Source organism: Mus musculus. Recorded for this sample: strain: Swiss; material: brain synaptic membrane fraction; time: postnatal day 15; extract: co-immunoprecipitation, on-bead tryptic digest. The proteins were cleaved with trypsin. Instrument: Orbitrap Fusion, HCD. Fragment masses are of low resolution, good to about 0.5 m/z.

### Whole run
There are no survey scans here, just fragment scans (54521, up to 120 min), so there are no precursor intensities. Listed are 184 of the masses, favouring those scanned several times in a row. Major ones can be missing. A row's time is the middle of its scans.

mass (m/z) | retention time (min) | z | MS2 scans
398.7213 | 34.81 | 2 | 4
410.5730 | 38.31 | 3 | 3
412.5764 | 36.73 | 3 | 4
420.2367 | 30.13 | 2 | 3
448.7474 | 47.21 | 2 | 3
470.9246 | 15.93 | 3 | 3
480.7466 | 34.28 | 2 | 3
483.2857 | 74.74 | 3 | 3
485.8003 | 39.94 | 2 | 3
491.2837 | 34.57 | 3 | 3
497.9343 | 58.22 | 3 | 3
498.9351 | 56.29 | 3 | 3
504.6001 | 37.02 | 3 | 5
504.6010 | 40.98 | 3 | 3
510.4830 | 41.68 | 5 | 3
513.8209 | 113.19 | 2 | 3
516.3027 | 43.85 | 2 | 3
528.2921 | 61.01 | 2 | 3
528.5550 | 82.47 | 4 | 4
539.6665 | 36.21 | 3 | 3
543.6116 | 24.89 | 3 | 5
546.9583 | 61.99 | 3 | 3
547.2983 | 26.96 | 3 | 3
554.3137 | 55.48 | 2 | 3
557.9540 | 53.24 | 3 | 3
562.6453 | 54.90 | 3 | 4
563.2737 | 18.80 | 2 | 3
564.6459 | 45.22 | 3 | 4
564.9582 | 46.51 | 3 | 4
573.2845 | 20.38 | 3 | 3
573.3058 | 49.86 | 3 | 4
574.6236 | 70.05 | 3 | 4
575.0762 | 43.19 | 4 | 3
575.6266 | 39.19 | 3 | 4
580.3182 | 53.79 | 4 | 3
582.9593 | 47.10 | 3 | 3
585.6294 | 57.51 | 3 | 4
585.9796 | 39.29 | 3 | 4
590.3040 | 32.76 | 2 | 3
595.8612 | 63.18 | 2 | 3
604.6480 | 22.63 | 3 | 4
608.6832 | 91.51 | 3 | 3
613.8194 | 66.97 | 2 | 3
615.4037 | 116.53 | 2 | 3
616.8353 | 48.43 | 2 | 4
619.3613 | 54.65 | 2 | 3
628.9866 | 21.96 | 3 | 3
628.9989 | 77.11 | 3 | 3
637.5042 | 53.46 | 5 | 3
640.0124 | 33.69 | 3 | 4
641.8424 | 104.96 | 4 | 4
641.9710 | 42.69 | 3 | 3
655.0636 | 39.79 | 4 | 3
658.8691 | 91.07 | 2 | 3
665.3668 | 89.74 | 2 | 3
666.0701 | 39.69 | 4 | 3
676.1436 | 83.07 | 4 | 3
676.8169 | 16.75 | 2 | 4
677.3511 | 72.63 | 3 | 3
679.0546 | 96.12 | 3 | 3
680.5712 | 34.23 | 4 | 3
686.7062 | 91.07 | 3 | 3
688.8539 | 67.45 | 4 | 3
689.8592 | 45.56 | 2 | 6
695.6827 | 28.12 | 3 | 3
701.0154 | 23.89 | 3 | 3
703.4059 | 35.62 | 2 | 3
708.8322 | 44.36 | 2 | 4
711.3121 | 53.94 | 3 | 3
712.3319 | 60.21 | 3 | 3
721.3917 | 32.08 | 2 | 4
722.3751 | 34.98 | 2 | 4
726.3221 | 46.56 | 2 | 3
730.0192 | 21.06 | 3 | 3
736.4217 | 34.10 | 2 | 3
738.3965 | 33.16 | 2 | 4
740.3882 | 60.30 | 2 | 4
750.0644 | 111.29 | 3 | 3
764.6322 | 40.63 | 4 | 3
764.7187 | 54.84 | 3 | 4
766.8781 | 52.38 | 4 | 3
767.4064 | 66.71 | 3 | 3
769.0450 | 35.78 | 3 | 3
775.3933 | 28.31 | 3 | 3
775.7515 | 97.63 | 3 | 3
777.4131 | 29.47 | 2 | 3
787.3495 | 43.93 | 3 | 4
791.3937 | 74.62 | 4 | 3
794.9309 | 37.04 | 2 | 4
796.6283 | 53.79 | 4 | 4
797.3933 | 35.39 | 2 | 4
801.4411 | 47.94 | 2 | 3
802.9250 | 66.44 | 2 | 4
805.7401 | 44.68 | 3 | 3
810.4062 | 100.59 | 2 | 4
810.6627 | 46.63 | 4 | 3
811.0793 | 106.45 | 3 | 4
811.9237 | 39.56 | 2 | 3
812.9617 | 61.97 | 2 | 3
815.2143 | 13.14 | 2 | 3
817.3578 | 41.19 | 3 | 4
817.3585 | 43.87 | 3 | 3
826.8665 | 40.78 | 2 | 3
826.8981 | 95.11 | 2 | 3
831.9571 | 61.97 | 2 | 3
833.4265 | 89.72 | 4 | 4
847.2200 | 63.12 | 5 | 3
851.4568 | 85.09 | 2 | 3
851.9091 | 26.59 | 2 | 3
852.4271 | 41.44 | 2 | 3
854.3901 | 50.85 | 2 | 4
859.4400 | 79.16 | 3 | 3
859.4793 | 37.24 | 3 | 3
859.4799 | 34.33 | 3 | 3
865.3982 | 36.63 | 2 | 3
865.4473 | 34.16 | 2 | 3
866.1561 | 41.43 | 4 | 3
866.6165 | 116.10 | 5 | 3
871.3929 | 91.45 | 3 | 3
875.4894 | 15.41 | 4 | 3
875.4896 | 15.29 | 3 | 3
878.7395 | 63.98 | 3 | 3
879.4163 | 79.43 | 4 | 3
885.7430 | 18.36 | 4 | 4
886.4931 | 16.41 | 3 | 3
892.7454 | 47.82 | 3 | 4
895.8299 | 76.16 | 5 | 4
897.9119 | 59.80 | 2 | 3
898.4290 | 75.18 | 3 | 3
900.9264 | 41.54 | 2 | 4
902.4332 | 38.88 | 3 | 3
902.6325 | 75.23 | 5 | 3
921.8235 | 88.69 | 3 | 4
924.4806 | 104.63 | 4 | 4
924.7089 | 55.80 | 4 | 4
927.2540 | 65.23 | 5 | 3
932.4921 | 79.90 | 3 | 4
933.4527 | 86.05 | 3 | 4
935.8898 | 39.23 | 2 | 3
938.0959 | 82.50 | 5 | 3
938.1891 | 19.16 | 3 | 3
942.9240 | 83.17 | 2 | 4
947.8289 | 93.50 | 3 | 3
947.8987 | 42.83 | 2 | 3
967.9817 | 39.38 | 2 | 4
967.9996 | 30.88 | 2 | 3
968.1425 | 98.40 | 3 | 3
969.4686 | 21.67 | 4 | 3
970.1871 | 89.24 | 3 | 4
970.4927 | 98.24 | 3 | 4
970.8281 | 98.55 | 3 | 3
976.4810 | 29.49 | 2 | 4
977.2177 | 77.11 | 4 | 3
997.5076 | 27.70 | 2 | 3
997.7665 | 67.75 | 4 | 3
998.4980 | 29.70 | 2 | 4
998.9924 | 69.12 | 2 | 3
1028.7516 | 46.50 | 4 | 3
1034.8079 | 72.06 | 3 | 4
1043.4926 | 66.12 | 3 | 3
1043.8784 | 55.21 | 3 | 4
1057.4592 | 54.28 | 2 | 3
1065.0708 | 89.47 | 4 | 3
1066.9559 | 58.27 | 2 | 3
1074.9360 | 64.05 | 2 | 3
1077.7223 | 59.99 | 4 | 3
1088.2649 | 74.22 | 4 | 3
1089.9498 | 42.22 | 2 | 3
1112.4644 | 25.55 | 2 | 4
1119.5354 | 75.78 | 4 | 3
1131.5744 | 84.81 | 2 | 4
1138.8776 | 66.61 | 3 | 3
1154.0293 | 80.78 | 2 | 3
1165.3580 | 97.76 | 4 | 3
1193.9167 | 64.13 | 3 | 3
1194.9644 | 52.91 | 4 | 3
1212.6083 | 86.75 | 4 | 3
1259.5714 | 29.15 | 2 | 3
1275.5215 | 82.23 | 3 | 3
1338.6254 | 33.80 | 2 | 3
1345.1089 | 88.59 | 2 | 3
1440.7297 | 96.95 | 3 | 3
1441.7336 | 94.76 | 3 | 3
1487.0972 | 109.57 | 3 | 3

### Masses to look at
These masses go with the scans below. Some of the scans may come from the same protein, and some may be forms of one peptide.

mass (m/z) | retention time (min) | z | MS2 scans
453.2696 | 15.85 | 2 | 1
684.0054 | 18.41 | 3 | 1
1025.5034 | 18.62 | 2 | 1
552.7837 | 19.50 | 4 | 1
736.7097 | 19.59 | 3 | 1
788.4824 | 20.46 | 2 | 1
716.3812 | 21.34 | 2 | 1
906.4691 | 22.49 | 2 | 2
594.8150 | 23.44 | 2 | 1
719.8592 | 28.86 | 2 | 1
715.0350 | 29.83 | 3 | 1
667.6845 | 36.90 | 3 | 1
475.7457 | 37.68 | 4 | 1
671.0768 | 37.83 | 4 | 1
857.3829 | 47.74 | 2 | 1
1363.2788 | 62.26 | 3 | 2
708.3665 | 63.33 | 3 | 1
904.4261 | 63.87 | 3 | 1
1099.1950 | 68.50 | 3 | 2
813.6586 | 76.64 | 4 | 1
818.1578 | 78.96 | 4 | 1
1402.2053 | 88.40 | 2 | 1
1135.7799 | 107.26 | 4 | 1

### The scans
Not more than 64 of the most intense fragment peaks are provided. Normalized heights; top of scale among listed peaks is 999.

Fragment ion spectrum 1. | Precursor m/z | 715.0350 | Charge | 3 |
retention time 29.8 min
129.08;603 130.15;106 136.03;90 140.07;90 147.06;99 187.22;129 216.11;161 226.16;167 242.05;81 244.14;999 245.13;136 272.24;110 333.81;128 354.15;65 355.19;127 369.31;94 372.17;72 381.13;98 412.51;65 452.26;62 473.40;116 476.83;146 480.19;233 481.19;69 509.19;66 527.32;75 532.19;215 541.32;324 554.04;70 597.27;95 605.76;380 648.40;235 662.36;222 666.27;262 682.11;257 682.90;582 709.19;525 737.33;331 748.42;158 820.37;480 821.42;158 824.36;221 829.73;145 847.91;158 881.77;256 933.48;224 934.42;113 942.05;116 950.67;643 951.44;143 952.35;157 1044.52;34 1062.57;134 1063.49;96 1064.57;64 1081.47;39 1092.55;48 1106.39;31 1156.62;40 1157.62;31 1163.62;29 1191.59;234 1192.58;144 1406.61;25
Peak identities:
y2: 244.14
y16++ or b16++: 950.67
y1-H2O: 129.08
prec-H2O+++: 709.19
y7: 820.37
b10++: 605.76
b6: 737.33
b9++: 541.32
b5: 666.27
y15++: 881.77
y5: 648.40
y10: 1191.59
b4: 480.19
y8: 933.48
b11++: 662.36
b7: 824.36
y9++ or b9-H2O++: 532.19
y2-H2O or b2-H2O: 226.16
a2: 216.11
y7 isotope: 821.42
b13++: 748.42
b8: 952.35
b8++: 476.83
b14++: 829.73
y9: 1062.57
b5++: 333.81
y3-NH3: 355.19
y1: 147.06
b3: 381.13
y9 isotope: 1063.49
b10-NH3++ or b10-H2O++: 597.27
b6++: 369.31
imm(Y): 136.03
y3: 372.17
b4 isotope: 481.19
y3-H2O: 354.15
a4: 452.26
b9: 1081.47
y9-H2O: 1044.52
y12: 1406.61
Top hit: SRHVWASKEELGDYLQPK 99%

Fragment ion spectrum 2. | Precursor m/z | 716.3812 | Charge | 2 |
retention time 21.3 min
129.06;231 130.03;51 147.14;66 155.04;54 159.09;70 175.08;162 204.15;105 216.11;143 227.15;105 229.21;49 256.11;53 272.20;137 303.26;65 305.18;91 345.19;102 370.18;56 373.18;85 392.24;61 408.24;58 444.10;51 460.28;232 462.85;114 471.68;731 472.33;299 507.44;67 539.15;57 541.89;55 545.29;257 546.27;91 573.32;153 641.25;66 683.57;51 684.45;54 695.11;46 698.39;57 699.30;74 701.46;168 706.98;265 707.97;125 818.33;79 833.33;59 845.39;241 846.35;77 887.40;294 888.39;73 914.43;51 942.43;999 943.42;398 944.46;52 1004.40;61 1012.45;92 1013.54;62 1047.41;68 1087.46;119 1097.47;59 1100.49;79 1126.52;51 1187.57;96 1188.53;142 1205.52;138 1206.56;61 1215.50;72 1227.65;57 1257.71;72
Peak identities:
b9: 887.40
y5: 545.29
b7: 701.46
y1: 175.08
a2: 216.11
y12: 1188.53
b11: 1087.46
b2-NH3: 227.15
y3: 345.19
y5 isotope: 546.27
y8: 818.33
b9 isotope: 888.39
b13: 1257.71
y10: 1004.40
b7-NH3: 684.45
Top hit: SRLASVSADAEVAR 99%

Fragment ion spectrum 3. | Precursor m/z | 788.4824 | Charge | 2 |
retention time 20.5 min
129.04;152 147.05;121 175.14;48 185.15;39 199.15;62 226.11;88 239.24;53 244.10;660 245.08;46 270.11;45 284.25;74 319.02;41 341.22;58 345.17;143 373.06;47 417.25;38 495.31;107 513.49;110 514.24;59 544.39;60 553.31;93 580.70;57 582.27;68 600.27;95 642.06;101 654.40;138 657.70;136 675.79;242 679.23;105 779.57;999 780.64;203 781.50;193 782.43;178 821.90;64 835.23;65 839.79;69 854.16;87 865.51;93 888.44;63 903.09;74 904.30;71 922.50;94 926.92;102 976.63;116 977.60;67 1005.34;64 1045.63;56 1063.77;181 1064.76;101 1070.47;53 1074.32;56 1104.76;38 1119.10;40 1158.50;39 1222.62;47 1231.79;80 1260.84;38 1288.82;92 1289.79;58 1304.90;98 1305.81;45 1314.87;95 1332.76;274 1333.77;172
Peak identities:
prec-H2O++: 779.57
y2: 244.10
b13: 1332.76
b10: 1063.77
b13 isotope: 1333.77
y1-H2O: 129.04
y3: 345.17
b6: 654.40
y1: 147.05
b9: 976.63
y5-H2O: 495.31
b10 isotope: 1064.76
y6: 600.27
y9: 922.50
b5: 553.31
y2-H2O: 226.11
b12: 1231.79
b3: 284.25
y6-H2O: 582.27
b9 isotope: 977.60
b10-H2O: 1045.63
Top hit: VAIIRTPPKSPATPK 99%

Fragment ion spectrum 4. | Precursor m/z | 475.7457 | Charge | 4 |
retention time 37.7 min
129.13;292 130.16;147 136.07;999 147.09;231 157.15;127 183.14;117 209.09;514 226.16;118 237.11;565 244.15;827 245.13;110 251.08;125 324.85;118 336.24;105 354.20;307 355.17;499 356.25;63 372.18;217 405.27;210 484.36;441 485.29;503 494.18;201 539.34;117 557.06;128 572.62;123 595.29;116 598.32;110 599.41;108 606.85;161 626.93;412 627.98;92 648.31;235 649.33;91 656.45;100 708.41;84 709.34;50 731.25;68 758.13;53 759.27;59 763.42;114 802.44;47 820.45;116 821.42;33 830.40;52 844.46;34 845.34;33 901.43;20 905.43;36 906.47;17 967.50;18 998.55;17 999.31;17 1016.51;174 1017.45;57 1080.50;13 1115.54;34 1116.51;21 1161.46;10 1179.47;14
Against scan 1, the neutral mass is about 243.13 Da lighter. The peaks in common include that scan's y1, y2, y3 and y5. Moved by the same mass, divided by the ion's charge: scan 1's b4 to 237.11 (b2 here), b6 to 494.18 (b4 here), b10++ to 484.36 (b8++ here), b13++ to 626.93 (b11++ here), b14++ to 708.41 (b12++ here).
Peak identities:
imm(Y): 136.07
y2: 244.15
b2: 237.11
a2: 209.09
y4: 485.29
b6++ or y3-NH3: 355.17
b8++: 484.36
b11++: 626.93
y3-H2O: 354.20
y1-H2O: 129.13
y5: 648.31
y1: 147.09
y3: 372.18
b3-H2O: 405.27
b4: 494.18
y2-H2O: 226.16
y5++: 324.85
y6: 763.42
y5 isotope: 649.33
b12++: 708.41
y7-H2O: 802.44
b8: 967.50
b9: 1080.50
Top hit: HVWASKEELGDYLQPK 99%

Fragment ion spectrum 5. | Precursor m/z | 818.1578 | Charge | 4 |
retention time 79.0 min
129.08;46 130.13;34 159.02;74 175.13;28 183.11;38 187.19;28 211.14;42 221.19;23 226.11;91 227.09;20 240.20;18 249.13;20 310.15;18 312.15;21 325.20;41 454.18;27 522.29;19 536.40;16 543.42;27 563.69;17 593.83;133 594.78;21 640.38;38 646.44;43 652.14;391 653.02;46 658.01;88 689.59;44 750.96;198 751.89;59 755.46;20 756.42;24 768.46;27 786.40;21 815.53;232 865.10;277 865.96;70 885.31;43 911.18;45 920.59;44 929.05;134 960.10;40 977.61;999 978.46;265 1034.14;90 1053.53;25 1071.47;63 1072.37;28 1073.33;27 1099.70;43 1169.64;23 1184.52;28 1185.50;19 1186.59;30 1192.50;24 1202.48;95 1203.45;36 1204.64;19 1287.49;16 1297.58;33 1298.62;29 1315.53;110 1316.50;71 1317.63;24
Peak identities:
y17++: 977.61
y17+++: 652.14
y15++: 865.10
y14++: 815.53
y13++: 750.96
y16++: 929.05
y11++: 593.83
b11: 1315.53
b10: 1202.48
y18++: 1034.14
y12++: 658.01
imm(W): 159.02
b11 isotope: 1316.50
y19++: 1099.70
b10 isotope: 1203.45
y11: 1186.59
b10-H2O: 1184.52
y1: 175.13
b9-H2O: 1053.53
y20++: 1192.50
b7: 786.40
Top hit: EKLGDQDVWMLPQVEWQPGETLRGTAER at M+1 99%

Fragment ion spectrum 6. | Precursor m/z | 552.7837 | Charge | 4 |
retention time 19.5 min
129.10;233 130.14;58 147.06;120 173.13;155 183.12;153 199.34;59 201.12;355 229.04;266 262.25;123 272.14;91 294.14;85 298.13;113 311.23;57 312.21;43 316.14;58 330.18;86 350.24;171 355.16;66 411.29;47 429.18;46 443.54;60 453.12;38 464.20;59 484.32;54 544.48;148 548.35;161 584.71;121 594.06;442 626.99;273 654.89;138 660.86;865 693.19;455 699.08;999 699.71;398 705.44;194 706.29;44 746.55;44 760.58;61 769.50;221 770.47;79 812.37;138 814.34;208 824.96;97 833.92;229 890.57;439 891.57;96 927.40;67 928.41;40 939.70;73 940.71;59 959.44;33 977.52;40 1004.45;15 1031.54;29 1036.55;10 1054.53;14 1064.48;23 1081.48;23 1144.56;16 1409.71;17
Peak identities:
y18+++: 699.08
y17+++: 660.86
y18-H2O+++: 693.19
y15+++: 594.06
y15++: 890.57
a2: 201.12
y16+++: 626.99
b2: 229.04
y1-H2O: 129.10
y14++: 833.92
y13++: 769.50
y7: 814.34
y12++: 705.44
y6++: 350.24
prec-H2O++++: 548.35
y1: 147.06
y14-H2O++: 824.96
b3: 330.18
y3: 355.16
y8++: 464.20
y4: 484.32
b4-H2O: 411.29
b4: 429.18
b13-H2O++: 746.55
b18++: 1031.54
y9: 1064.48
y12: 1409.71
b10: 1144.56
Top hit: LDTVLEKSEEHIDSKEHAK 99%

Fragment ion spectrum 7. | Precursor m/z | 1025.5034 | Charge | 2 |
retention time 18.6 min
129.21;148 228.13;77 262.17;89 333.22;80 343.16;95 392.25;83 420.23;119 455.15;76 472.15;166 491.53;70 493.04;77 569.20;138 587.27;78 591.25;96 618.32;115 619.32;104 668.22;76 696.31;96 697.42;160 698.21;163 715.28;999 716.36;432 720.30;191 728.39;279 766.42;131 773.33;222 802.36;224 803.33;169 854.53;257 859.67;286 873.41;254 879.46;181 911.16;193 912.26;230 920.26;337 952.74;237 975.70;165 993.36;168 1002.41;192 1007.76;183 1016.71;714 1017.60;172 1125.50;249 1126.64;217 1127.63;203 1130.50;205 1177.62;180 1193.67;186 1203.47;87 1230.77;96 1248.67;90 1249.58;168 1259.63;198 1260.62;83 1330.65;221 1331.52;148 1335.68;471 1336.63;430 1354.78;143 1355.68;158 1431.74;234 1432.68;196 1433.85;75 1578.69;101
Peak identities:
y7: 715.28
prec-H2O++: 1016.71
b12: 1335.68
y7 isotope: 716.36
b12 isotope: 1336.63
b8: 920.26
y16++: 854.53
y9: 873.41
y14: 1431.74
y8: 802.36
b7-H2O: 773.33
y13: 1330.65
y11: 1130.50
y12: 1259.63
b13: 1432.68
y10: 1002.41
b6: 720.30
b10: 1177.62
b4: 472.15
y7-H2O: 697.42
y13 isotope: 1331.52
y4: 420.23
y6: 618.32
b5: 619.32
y15: 1578.69
a5: 591.25
b3: 343.16
b11: 1248.67
y2: 262.17
y12 isotope: 1260.62
y3: 333.22
b2: 228.13
b12++: 668.22
b4-NH3: 455.15
b13 isotope: 1433.85
Top hit: VKDEFTAEKEASPPTSADK 99%

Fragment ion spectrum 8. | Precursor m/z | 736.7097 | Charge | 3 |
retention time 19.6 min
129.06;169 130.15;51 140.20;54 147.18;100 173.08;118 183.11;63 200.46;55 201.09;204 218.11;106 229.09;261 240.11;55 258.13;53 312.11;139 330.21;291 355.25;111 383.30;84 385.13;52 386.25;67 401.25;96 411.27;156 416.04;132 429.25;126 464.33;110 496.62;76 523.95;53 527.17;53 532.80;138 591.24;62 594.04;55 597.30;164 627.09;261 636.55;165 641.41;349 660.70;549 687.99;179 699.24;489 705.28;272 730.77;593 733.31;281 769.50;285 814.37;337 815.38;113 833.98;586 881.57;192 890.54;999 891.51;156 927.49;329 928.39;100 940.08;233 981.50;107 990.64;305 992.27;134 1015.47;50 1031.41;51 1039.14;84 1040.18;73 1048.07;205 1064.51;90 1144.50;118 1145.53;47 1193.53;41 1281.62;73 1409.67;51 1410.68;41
The same neutral mass as scan 6, in a different charge state and at about the same time. Recurring here: scan 6's y12, y12++, y13++, y14++, y15++, y15+++, y16+++ and y17+++.
Peak identities:
y15++: 890.54
prec-H2O+++: 730.77
y14++: 833.98
y17+++: 660.70
y6 or y18+++: 699.24
b11++: 641.41
y7: 814.37
y8: 927.49
y17++: 990.64
b3: 330.21
y13++: 769.50
y12++: 705.28
b2: 229.09
y16+++: 627.09
y16++: 940.08
y18++: 1048.07
a2 or y2-NH3: 201.09
y15-H2O++: 881.57
b18+++: 687.99
y1-H2O: 129.06
y10++: 597.30
b4-H2O: 411.27
b3-H2O: 312.11
y9++: 532.80
b4: 429.25
b10: 1144.50
y7 isotope: 815.38
y3: 355.25
y8++: 464.33
y17-H2O++: 981.50
y2: 218.11
y1: 147.18
y8 isotope: 928.39
a4: 401.25
y9: 1064.51
y18-H2O++: 1039.14
b11: 1281.62
y15+++: 594.04
y9-H2O++: 523.95
b18++: 1031.41
y12: 1409.67
b9: 1015.47
b10 isotope: 1145.53
y10: 1193.53
y12 isotope: 1410.68
Top hit: LDTVLEKSEEHIDSKEHAK 99%

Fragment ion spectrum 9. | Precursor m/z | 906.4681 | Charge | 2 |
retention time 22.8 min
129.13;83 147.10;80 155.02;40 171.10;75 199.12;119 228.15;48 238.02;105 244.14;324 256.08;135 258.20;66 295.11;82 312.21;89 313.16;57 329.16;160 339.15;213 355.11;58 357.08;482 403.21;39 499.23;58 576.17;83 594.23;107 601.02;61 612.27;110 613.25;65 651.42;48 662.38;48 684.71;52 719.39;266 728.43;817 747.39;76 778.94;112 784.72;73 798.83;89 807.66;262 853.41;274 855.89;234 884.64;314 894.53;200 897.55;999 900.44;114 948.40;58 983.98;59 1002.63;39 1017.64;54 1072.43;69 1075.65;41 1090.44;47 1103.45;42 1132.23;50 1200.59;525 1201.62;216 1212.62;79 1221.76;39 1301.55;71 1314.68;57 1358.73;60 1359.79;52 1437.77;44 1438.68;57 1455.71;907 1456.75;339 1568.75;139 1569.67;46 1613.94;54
Peak identities:
prec-H2O++: 897.55
y14: 1455.71
y14++: 728.43
y11: 1200.59
b4: 357.08
y14 isotope: 1456.75
y2: 244.14
y8: 853.41
y14-H2O++: 719.39
y16++: 807.66
y17++: 855.89
y11 isotope: 1201.62
b4-H2O: 339.15
a4: 329.16
b16: 1568.75
b3: 256.08
b2: 199.12
y15++: 778.94
b7: 612.27
b7-H2O: 594.23
b3-H2O: 238.02
y16-H2O++ or y16-NH3++: 798.83
y1-H2O: 129.13
y1: 147.10
b12: 1212.62
a2: 171.10
y12: 1301.55
y11++: 601.02
y13: 1358.73
y5: 499.23
y14-NH3: 1438.68
y13 isotope: 1359.79
a3: 228.15
y12++: 651.42
b16 isotope: 1569.67
y14-H2O: 1437.77
y10: 1103.45
Top hit: TPGTPGTPSYPRTPGTPK 99%

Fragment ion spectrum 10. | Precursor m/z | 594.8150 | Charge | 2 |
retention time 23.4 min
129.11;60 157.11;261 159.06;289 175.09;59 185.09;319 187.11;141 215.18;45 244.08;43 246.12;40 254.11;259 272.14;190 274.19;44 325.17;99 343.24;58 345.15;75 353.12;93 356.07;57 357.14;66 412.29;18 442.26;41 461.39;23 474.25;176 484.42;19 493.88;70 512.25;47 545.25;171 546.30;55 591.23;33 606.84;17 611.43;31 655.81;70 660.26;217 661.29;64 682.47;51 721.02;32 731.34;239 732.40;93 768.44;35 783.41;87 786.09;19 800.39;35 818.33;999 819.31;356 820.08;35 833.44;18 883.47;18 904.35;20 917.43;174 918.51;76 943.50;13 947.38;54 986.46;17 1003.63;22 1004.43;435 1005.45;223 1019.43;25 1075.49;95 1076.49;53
Compared with scan 2, this peptide measures about 243.13 Da lighter. Shared peaks include that scan's y1, y3, y5, y8 and y10.
Peak identities:
y8: 818.33
y10: 1004.43
y8 isotope: 819.31
b2: 185.09
a2 or y1-H2O: 157.11
b3-H2O: 254.11
y7: 731.34
y10 isotope: 1005.45
y6: 660.26
b3: 272.14
y4: 474.25
y9: 917.43
y5: 545.25
y11: 1075.49
b4-H2O: 353.12
y7 isotope: 732.40
y9 isotope: 918.51
y3: 345.15
y7-H2O++: 357.14
y6 isotope: 661.29
y1: 175.09
a4: 343.24
y5 isotope: 546.30
y11 isotope: 1076.49
b6-NH3: 512.25
a3: 244.08
y2: 246.12
y8-H2O: 800.39
b10: 943.50
Top hit: LASVSADAEVAR 99%

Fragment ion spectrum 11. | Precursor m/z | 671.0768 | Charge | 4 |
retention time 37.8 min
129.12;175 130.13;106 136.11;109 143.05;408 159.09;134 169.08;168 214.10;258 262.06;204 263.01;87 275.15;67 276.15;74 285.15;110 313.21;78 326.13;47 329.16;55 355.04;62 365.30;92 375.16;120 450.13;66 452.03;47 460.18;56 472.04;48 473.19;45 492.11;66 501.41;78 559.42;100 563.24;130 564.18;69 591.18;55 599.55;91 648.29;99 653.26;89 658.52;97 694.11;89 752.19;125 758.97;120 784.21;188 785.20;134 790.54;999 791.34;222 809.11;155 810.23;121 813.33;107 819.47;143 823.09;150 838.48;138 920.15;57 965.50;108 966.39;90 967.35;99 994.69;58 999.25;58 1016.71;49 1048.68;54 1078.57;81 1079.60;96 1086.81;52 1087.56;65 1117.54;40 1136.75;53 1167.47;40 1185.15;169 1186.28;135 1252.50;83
Peak identities:
y20+++: 790.54
b2: 143.05
b3: 214.10
y1-H2O: 129.12
y20++: 1185.15
y5: 563.24
y13++ or y19-H2O+++: 752.19
b14++: 758.97
a4: 285.15
y11: 1252.50
b4: 313.21
y2: 276.15
y4: 492.11
b18++: 994.69
y19++: 1136.75
Top hit: AAAVPVEFKEHHLSEVQN(deam)MASEEK 90%; or AAAVPVEFKEHHLSEVQ(deam)NMASEEK 5%
Localization is not certain.

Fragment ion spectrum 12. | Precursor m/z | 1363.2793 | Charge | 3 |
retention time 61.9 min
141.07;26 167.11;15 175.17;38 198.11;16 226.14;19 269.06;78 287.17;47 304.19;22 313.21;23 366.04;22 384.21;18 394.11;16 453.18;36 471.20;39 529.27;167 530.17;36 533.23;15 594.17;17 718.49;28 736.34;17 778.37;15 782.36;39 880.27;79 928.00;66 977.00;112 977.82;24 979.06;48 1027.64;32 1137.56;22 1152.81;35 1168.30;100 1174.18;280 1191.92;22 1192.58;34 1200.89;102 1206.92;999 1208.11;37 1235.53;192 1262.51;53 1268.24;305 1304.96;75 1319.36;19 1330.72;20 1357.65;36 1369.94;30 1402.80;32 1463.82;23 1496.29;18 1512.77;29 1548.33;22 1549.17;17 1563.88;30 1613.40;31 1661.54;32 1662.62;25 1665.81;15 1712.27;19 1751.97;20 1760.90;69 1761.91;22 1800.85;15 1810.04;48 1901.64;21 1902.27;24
Peak identities:
y33+++: 1206.92
y35+++: 1268.24
y32+++: 1174.18
y34+++: 1235.53
y4: 529.27
y17++: 977.00
y33-H2O+++ or y33-NH3+++: 1200.89
y32-H2O+++: 1168.30
b3-H2O: 269.06
y32++: 1760.90
y7-H2O: 782.36
b5: 471.20
y1: 175.17
y4 isotope: 530.17
b5-H2O: 453.18
y25++: 1402.80
y18++: 1027.64
y27++: 1512.77
b8-H2O: 718.49
b2-H2O: 141.07
y2: 304.19
y28++: 1548.33
y10-H2O: 1137.56
y35++: 1901.64
b4: 384.21
b8: 736.34
Top hit: ASQPSPPAQEAGYSTLAQSYTPDHPSELPEEPSSPQER plus a sodium ion in place of a proton (+21.982 Da), site not determined 40%

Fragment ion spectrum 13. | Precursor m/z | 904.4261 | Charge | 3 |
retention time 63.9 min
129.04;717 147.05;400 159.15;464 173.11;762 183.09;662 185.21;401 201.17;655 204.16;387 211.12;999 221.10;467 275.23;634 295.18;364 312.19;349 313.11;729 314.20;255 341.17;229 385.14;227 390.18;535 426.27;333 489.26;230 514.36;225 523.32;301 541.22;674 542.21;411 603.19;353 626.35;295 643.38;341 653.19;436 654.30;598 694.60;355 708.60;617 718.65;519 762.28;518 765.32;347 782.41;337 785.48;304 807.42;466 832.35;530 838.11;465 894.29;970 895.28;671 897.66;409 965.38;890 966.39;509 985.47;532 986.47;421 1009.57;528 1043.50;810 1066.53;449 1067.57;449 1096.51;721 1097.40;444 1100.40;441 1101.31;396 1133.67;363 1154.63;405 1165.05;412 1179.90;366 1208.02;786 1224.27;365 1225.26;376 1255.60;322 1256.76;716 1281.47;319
Peak identities:
y9: 894.29
y10: 965.38
y20++: 1043.50
y23++: 1208.02
a2: 173.11
y11: 1096.51
y9 isotope: 895.28
b2: 201.17
y3: 275.23
y4: 390.18
y10 isotope: 966.39
y8: 807.42
y11 isotope: 1097.40
y21++: 1100.40
y1: 147.05
y2: 204.16
y6: 603.19
y13: 1281.47
b6: 626.35
y5: 489.26
b4: 385.14
Top hit: AEPSQLDIKVSDFGQMASGM(ox)NVDAGK 99%

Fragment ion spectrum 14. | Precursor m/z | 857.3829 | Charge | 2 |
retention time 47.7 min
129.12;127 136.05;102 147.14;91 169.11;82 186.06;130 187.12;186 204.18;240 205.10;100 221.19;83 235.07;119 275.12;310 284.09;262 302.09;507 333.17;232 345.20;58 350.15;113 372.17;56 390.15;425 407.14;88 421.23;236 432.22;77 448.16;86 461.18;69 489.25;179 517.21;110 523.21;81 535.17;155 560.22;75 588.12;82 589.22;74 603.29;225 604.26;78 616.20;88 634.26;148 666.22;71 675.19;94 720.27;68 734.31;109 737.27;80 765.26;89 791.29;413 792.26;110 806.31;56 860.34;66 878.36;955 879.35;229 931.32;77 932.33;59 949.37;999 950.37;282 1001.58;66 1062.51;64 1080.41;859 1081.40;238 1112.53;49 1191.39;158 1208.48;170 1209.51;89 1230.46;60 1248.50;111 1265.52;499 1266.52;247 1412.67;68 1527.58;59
Compared with scan 13, this peptide measures about 997.51 Da lighter. The peaks in common include scan 13's y1, y2, y3, y4, y5 and y6.
Peak identities:
y10: 949.37
y9: 878.36
y11: 1080.41
b3: 302.09
y13: 1265.52
y4: 390.15
y8: 791.29
y3: 275.12
y10 isotope: 950.37
b3-H2O: 284.09
y13 isotope: 1266.52
y2: 204.18
y11 isotope: 1081.40
a4: 421.23
y9 isotope: 879.35
y6: 603.29
b2: 187.12
y5: 489.25
y12: 1208.48
y12-NH3: 1191.39
b6: 634.26
y2-H2O: 186.06
y1-H2O: 129.12
y13-NH3: 1248.50
y8 isotope: 792.26
y7: 734.31
y1: 147.14
b7: 765.26
y12 isotope: 1209.51
b6-H2O: 616.20
b2-H2O: 169.11
a7: 737.27
y6 isotope: 604.26
y10-H2O: 931.32
b4-NH3: 432.22
y14: 1412.67
y9-H2O: 860.34
y11-H2O: 1062.51
y15: 1527.58
y4-H2O: 372.17
Top hit: VSDFGQMASGMNVDAGK 99%

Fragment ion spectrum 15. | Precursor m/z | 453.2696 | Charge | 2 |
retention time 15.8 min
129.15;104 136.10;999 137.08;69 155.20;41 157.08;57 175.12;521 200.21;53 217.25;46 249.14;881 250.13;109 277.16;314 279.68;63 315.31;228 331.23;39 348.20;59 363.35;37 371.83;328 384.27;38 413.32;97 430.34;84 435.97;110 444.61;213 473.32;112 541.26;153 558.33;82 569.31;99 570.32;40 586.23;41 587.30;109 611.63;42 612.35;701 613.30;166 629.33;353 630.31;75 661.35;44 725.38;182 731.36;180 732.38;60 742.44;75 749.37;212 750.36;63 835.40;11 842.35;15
Peak identities:
a2: 249.14
y5-NH3: 612.35
y1: 175.12
y5: 629.33
y6++: 371.83
b2: 277.16
y5++: 315.31
y6-NH3: 725.38
b6: 731.36
y5-NH3 isotope: 613.30
y4-NH3: 541.26
y3-NH3: 413.32
y3: 430.34
y4: 558.33
y6: 742.44
y5 isotope: 630.31
y4++: 279.68
b6 isotope: 732.38
b3: 348.20
y1-H2O: 157.08
y2: 331.23
Top hit: YLAQVRR 99%

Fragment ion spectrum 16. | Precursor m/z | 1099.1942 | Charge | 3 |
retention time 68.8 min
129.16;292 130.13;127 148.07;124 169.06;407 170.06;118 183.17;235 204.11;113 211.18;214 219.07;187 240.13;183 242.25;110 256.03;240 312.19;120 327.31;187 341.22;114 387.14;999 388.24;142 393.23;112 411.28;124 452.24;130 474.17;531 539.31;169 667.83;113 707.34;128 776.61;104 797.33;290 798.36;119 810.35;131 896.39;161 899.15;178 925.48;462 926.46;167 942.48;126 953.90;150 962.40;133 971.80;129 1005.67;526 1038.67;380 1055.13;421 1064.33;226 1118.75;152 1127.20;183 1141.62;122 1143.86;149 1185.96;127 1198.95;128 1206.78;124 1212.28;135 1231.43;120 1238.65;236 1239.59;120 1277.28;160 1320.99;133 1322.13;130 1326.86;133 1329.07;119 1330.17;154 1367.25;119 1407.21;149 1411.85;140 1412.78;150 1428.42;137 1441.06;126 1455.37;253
Peak identities:
y4: 387.14
y5: 474.17
y9: 925.48
y10: 1038.67
y8: 797.33
b27++: 1455.37
y12: 1238.65
y2: 219.07
b16++ or y18-H2O++: 899.15
y9 isotope: 926.46
y14: 1412.78
y4 isotope: 388.24
b26++: 1411.85
b22++: 1185.96
b17++: 942.48
y1: 148.07
b3-H2O: 312.19
y12 isotope: 1239.59
y8 isotope: 798.36
Top hit: ISENYSDKSDVENADESSSSILKPLISPAAE 90%

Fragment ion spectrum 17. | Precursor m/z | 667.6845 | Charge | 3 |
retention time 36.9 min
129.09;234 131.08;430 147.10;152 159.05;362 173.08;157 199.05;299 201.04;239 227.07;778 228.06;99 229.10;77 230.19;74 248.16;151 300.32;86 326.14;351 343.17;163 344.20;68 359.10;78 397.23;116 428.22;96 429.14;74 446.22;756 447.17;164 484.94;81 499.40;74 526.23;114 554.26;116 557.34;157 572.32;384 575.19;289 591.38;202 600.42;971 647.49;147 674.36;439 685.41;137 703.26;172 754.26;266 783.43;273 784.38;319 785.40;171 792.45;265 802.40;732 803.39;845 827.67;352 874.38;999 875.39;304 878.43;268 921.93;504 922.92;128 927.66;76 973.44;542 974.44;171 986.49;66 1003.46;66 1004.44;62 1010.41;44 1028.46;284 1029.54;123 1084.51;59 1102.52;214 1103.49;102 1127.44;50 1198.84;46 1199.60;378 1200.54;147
Peak identities:
y8: 874.38
y11++: 600.42
y7: 803.39
y4: 446.22
b8: 802.40
y9: 973.44
y6: 674.36
y11: 1199.60
b8-H2O or y15-H2O++: 784.38
y8 isotope: 875.39
y5: 575.19
b10: 1028.46
y1-H2O: 129.09
y10: 1102.52
b7: 703.26
y9 isotope: 974.44
y4 isotope: 447.17
y5-H2O: 557.34
y1: 147.10
y2: 248.16
y11 isotope: 1200.54
b10 isotope: 1029.54
y10 isotope: 1103.49
y4-H2O: 428.22
b3: 359.10
y10-H2O: 1084.51
b11: 1127.44
b10-H2O: 1010.41
Top hit: TEKGLSSVPEVAEVEPTTK 99%

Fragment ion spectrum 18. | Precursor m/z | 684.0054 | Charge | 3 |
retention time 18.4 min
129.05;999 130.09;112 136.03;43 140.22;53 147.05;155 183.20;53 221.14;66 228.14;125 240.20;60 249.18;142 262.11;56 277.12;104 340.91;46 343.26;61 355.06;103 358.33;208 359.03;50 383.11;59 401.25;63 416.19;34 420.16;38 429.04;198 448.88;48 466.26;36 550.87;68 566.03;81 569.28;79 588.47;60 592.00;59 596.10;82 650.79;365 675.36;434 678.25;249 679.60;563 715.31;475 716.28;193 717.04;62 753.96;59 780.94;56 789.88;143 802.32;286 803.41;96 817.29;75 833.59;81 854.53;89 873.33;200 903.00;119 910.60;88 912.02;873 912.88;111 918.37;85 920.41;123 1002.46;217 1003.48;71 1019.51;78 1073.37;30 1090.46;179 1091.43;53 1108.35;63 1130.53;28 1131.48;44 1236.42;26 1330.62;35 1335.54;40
The same neutral mass as scan 7, at another charge and at about the same time. Recurring here: that scan's y4, y7, y8, y9, y10, y11, y13 and y16++.
Peak identities:
y1-H2O: 129.05
y17++: 912.02
y7: 715.31
y18+++: 650.79
y8: 802.32
prec-H2O+++: 678.25
y10: 1002.46
y7++: 358.33
y9: 873.33
y1: 147.05
y15++: 789.88
b2: 228.14
b8: 920.41
y17-H2O++: 903.00
y8 isotope: 803.41
y16++: 854.53
y11++: 566.03
y10 isotope: 1003.48
b3: 343.26
y15-H2O++: 780.94
y2: 262.11
b12: 1335.54
y4: 420.16
y13: 1330.62
y11: 1130.53
Top hit: VKDEFTAEKEASPPTSADK 99%

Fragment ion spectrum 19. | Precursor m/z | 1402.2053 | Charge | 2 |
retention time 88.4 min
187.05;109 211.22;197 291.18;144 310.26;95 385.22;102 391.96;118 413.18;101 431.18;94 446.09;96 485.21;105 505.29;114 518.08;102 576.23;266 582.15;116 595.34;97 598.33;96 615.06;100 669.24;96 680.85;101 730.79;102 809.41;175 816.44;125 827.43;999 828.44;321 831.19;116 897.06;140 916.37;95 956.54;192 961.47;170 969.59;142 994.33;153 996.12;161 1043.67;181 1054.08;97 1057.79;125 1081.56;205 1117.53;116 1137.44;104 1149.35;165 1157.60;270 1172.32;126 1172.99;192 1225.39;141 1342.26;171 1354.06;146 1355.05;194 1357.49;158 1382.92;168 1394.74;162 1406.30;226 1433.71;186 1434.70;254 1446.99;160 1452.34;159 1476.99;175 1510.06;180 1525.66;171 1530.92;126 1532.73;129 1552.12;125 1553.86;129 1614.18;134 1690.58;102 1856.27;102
Peak identities:
y9: 827.43
y9 isotope: 828.44
y12: 1157.60
y6: 576.23
y10: 956.54
y14: 1433.71
y11: 1043.67
y9-H2O: 809.41
y3: 291.18
y15: 1532.73
y5: 505.29
y2-NH3: 187.05
Top hit: TEAVSPTVSQLSAVFENSEPPGALTSGK 90%

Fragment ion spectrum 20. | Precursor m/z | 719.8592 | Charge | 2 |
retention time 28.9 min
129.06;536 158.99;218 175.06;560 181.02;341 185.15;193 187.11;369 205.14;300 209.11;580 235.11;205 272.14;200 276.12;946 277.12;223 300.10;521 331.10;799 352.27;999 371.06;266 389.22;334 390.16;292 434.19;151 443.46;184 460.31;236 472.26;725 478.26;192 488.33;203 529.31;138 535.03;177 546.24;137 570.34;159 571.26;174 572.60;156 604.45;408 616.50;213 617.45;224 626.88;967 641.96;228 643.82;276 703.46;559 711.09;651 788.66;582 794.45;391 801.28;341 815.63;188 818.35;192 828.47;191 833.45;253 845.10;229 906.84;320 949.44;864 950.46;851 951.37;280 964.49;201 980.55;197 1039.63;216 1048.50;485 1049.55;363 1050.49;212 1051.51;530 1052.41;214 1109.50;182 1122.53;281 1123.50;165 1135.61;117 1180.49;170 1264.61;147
Peak identities:
y10++: 626.88
y2: 331.10
prec-H2O++: 711.09
y1: 175.06
y5: 703.46
b3: 300.10
b2: 187.11
y9-NH3: 1122.53
b4: 371.06
a2: 158.99
y7-NH3: 964.49
a3: 272.14
y6: 818.35
y8++: 535.03
y9-NH3 isotope: 1123.50
y9++: 570.34
b11: 1264.61
Top hit: GELASYDMQLRR 99%

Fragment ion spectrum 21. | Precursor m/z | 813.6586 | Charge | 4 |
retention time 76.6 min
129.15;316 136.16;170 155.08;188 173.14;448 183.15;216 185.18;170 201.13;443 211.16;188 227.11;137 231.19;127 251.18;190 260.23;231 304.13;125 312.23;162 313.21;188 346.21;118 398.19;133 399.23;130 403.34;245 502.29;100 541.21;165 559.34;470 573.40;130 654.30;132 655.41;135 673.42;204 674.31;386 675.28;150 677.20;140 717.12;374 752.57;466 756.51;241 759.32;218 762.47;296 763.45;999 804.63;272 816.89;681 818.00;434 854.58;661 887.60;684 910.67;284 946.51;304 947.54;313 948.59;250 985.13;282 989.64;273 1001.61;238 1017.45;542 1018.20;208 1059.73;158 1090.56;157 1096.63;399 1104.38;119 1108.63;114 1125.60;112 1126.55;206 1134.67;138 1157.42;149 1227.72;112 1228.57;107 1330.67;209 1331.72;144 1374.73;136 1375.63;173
Peak identities:
b8: 854.58
y29+++: 1017.45
y15++: 752.57
a2: 173.14
b2: 201.13
y14++: 717.12
y1-H2O: 129.15
y18++: 910.67
y28+++: 985.13
y2: 260.23
b2-H2O: 183.15
y13++: 673.42
b10++: 541.21
y11: 1157.42
y22++: 1134.67
b27++: 1374.73
y5: 573.40
b21++: 1104.38
y22-H2O++: 1125.60
y4: 502.29
Top hit: AEPSQLDIKVSDFGQMASGMNVDAGKAIELK at M+2 95%

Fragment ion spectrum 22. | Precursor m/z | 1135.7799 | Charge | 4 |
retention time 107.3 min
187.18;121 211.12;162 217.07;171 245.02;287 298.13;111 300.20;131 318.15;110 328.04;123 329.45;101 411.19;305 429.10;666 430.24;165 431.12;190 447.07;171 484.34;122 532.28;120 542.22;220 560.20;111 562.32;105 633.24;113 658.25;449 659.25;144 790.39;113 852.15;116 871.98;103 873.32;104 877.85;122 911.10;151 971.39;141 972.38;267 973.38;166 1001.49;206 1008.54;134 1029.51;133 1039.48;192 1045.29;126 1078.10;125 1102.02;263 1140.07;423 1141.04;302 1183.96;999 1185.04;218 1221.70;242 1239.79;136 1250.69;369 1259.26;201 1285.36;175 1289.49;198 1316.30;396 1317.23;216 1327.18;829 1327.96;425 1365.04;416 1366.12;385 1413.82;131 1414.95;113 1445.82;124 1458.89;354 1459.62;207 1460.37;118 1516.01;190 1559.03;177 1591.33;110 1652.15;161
Peak identities:
b21++: 1183.96
y34+++: 1327.18
b4-H2O: 429.10
y5: 658.25
y29+++: 1140.07
y22++: 1316.30
y32+++: 1250.69
y24++: 1458.89
b2: 245.02
b9-H2O: 972.38
b5-H2O: 542.22
y8: 1001.49
b12-H2O: 1289.49
y26+++: 1039.48
y26++: 1559.03
b4: 447.07
a2 or y3++: 217.07
b9-H2O isotope: 973.38
b4-H2O isotope: 430.24
y28++: 1652.15
y23+++: 911.10
y5 isotope: 659.25
y27+++: 1078.10
b3-H2O: 328.04
y22+++: 877.85
a5: 532.28
b7: 790.39
b5: 560.20
a3: 318.15
Top hit: DETTIDDSIMDADSLWVDTQDDDRSILTEQLETIPKEER at M+2 85%

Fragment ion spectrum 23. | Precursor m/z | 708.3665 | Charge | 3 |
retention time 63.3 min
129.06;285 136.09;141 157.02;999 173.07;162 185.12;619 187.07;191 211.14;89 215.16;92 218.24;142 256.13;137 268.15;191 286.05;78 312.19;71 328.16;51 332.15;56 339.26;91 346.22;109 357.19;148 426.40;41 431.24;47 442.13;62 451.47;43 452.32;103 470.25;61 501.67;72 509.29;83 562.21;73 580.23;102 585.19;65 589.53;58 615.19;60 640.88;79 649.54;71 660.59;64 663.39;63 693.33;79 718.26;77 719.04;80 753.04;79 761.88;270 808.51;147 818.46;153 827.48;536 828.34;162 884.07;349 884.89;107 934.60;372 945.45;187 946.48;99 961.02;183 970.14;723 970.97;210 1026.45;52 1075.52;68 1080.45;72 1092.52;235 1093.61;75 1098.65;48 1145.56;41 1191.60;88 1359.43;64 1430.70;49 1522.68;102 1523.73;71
Peak identities:
a2: 157.02
y17++: 970.14
b2: 185.12
y14++: 827.48
y16++: 934.60
y15++: 884.07
y1-H2O: 129.06
y13++: 761.88
y9: 1092.52
y8: 945.45
y17-H2O++: 961.02
y14-H2O++: 818.46
b4: 357.19
y7: 808.51
y2: 218.24
imm(Y): 136.09
b3: 256.13
y3: 346.22
b5-H2O: 452.32
y5: 580.23
y13: 1522.68
y8 isotope: 946.48
b4-H2O: 339.26
y10: 1191.60
y4: 509.29
y6: 693.33
y13-H2O++: 753.04
y12++: 718.26
y9 isotope: 1093.61
y13 isotope: 1523.73
y9-NH3: 1075.52
b5: 470.25
y18++: 1026.45
y3-H2O: 328.16
b13: 1430.70
Top hit: AIATLMSDEVFHDIAYKAK 99%

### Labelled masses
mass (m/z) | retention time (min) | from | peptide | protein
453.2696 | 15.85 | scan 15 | YLAQVRR | Mrpl46
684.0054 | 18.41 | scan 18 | VKDEFTAEKEASPPTSADK | Map2
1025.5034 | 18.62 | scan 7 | VKDEFTAEKEASPPTSADK | Map2
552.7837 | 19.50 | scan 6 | LDTVLEKSEEHIDSKEHAK | Map2
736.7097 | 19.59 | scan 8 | LDTVLEKSEEHIDSKEHAK | Map2
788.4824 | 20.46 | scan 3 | VAIIRTPPKSPATPK | Map2
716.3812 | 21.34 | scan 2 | SRLASVSADAEVAR | Map2
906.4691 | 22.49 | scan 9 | TPGTPGTPSYPRTPGTPK | Map2
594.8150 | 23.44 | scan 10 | LASVSADAEVAR | Map2
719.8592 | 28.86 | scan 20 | GELASYDMQLRR | Idh3b
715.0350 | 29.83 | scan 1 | SRHVWASKEELGDYLQPK | Mrpl46
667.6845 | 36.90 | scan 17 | TEKGLSSVPEVAEVEPTTK | Map2
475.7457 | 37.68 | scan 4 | HVWASKEELGDYLQPK | Mrpl46
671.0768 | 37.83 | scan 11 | AAAVPVEFKEHHLSEVQN(deam)MASEEK (site uncertain) | Idh3b
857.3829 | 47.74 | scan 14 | VSDFGQMASGMNVDAGK | Map2
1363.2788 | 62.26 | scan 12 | ASQPSPPAQEAGYSTLAQSYTPDHPSELPEEPSSPQER with a sodium ion in place of a proton (+21.982 Da) (unlocalised) (only a guess) | Map2, if the peptide is right
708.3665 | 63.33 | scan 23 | AIATLMSDEVFHDIAYKAK | Slc4a4
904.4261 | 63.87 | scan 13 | AEPSQLDIKVSDFGQMASGM(ox)NVDAGK | Map2
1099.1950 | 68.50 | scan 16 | ISENYSDKSDVENADESSSSILKPLISPAAE | Slc4a4
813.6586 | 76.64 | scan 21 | AEPSQLDIKVSDFGQMASGMNVDAGKAIELK at M+2 | Map2
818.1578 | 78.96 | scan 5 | EKLGDQDVWMLPQVEWQPGETLRGTAER at M+1 | Mrpl46
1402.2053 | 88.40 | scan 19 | TEAVSPTVSQLSAVFENSEPPGALTSGK | Ppp1r9a
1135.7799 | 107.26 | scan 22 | DETTIDDSIMDADSLWVDTQDDDRSILTEQLETIPKEER at M+2 | Map2

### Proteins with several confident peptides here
- Scans 1, 4, 5 and 15: 4 peptides of Large ribosomal subunit protein mL46 (Mrpl46, Q9EQI8). These scans cover residues 161-188 and 248-272 of its 283 residues.
- Scans 2, 3, 6, 7, 8, 9, 10, 13, 14, 17, 18, 21 and 22: 11 peptides of Microtubule-associated protein 2 (Map2, P20357). These scans cover residues 819-832, 927-945, 962-980, 1017-1035, 1047-1077, 1379-1417, 1617-1634 and 1645-1659 of its 1828 residues. Scan 12 may belong here too.
- Scans 11 and 20: 2 peptides of Isocitrate dehydrogenase [NAD] subunit, mitochondrial (Idh3b, Q91VA7). These scans cover residues 72-95 and 122-133 of its 384 residues.
- Scans 16 and 23: 2 peptides of Electrogenic sodium bicarbonate cotransporter 1 (Slc4a4, O88343). These scans cover residues 60-90 and 343-361 of its 1079 residues.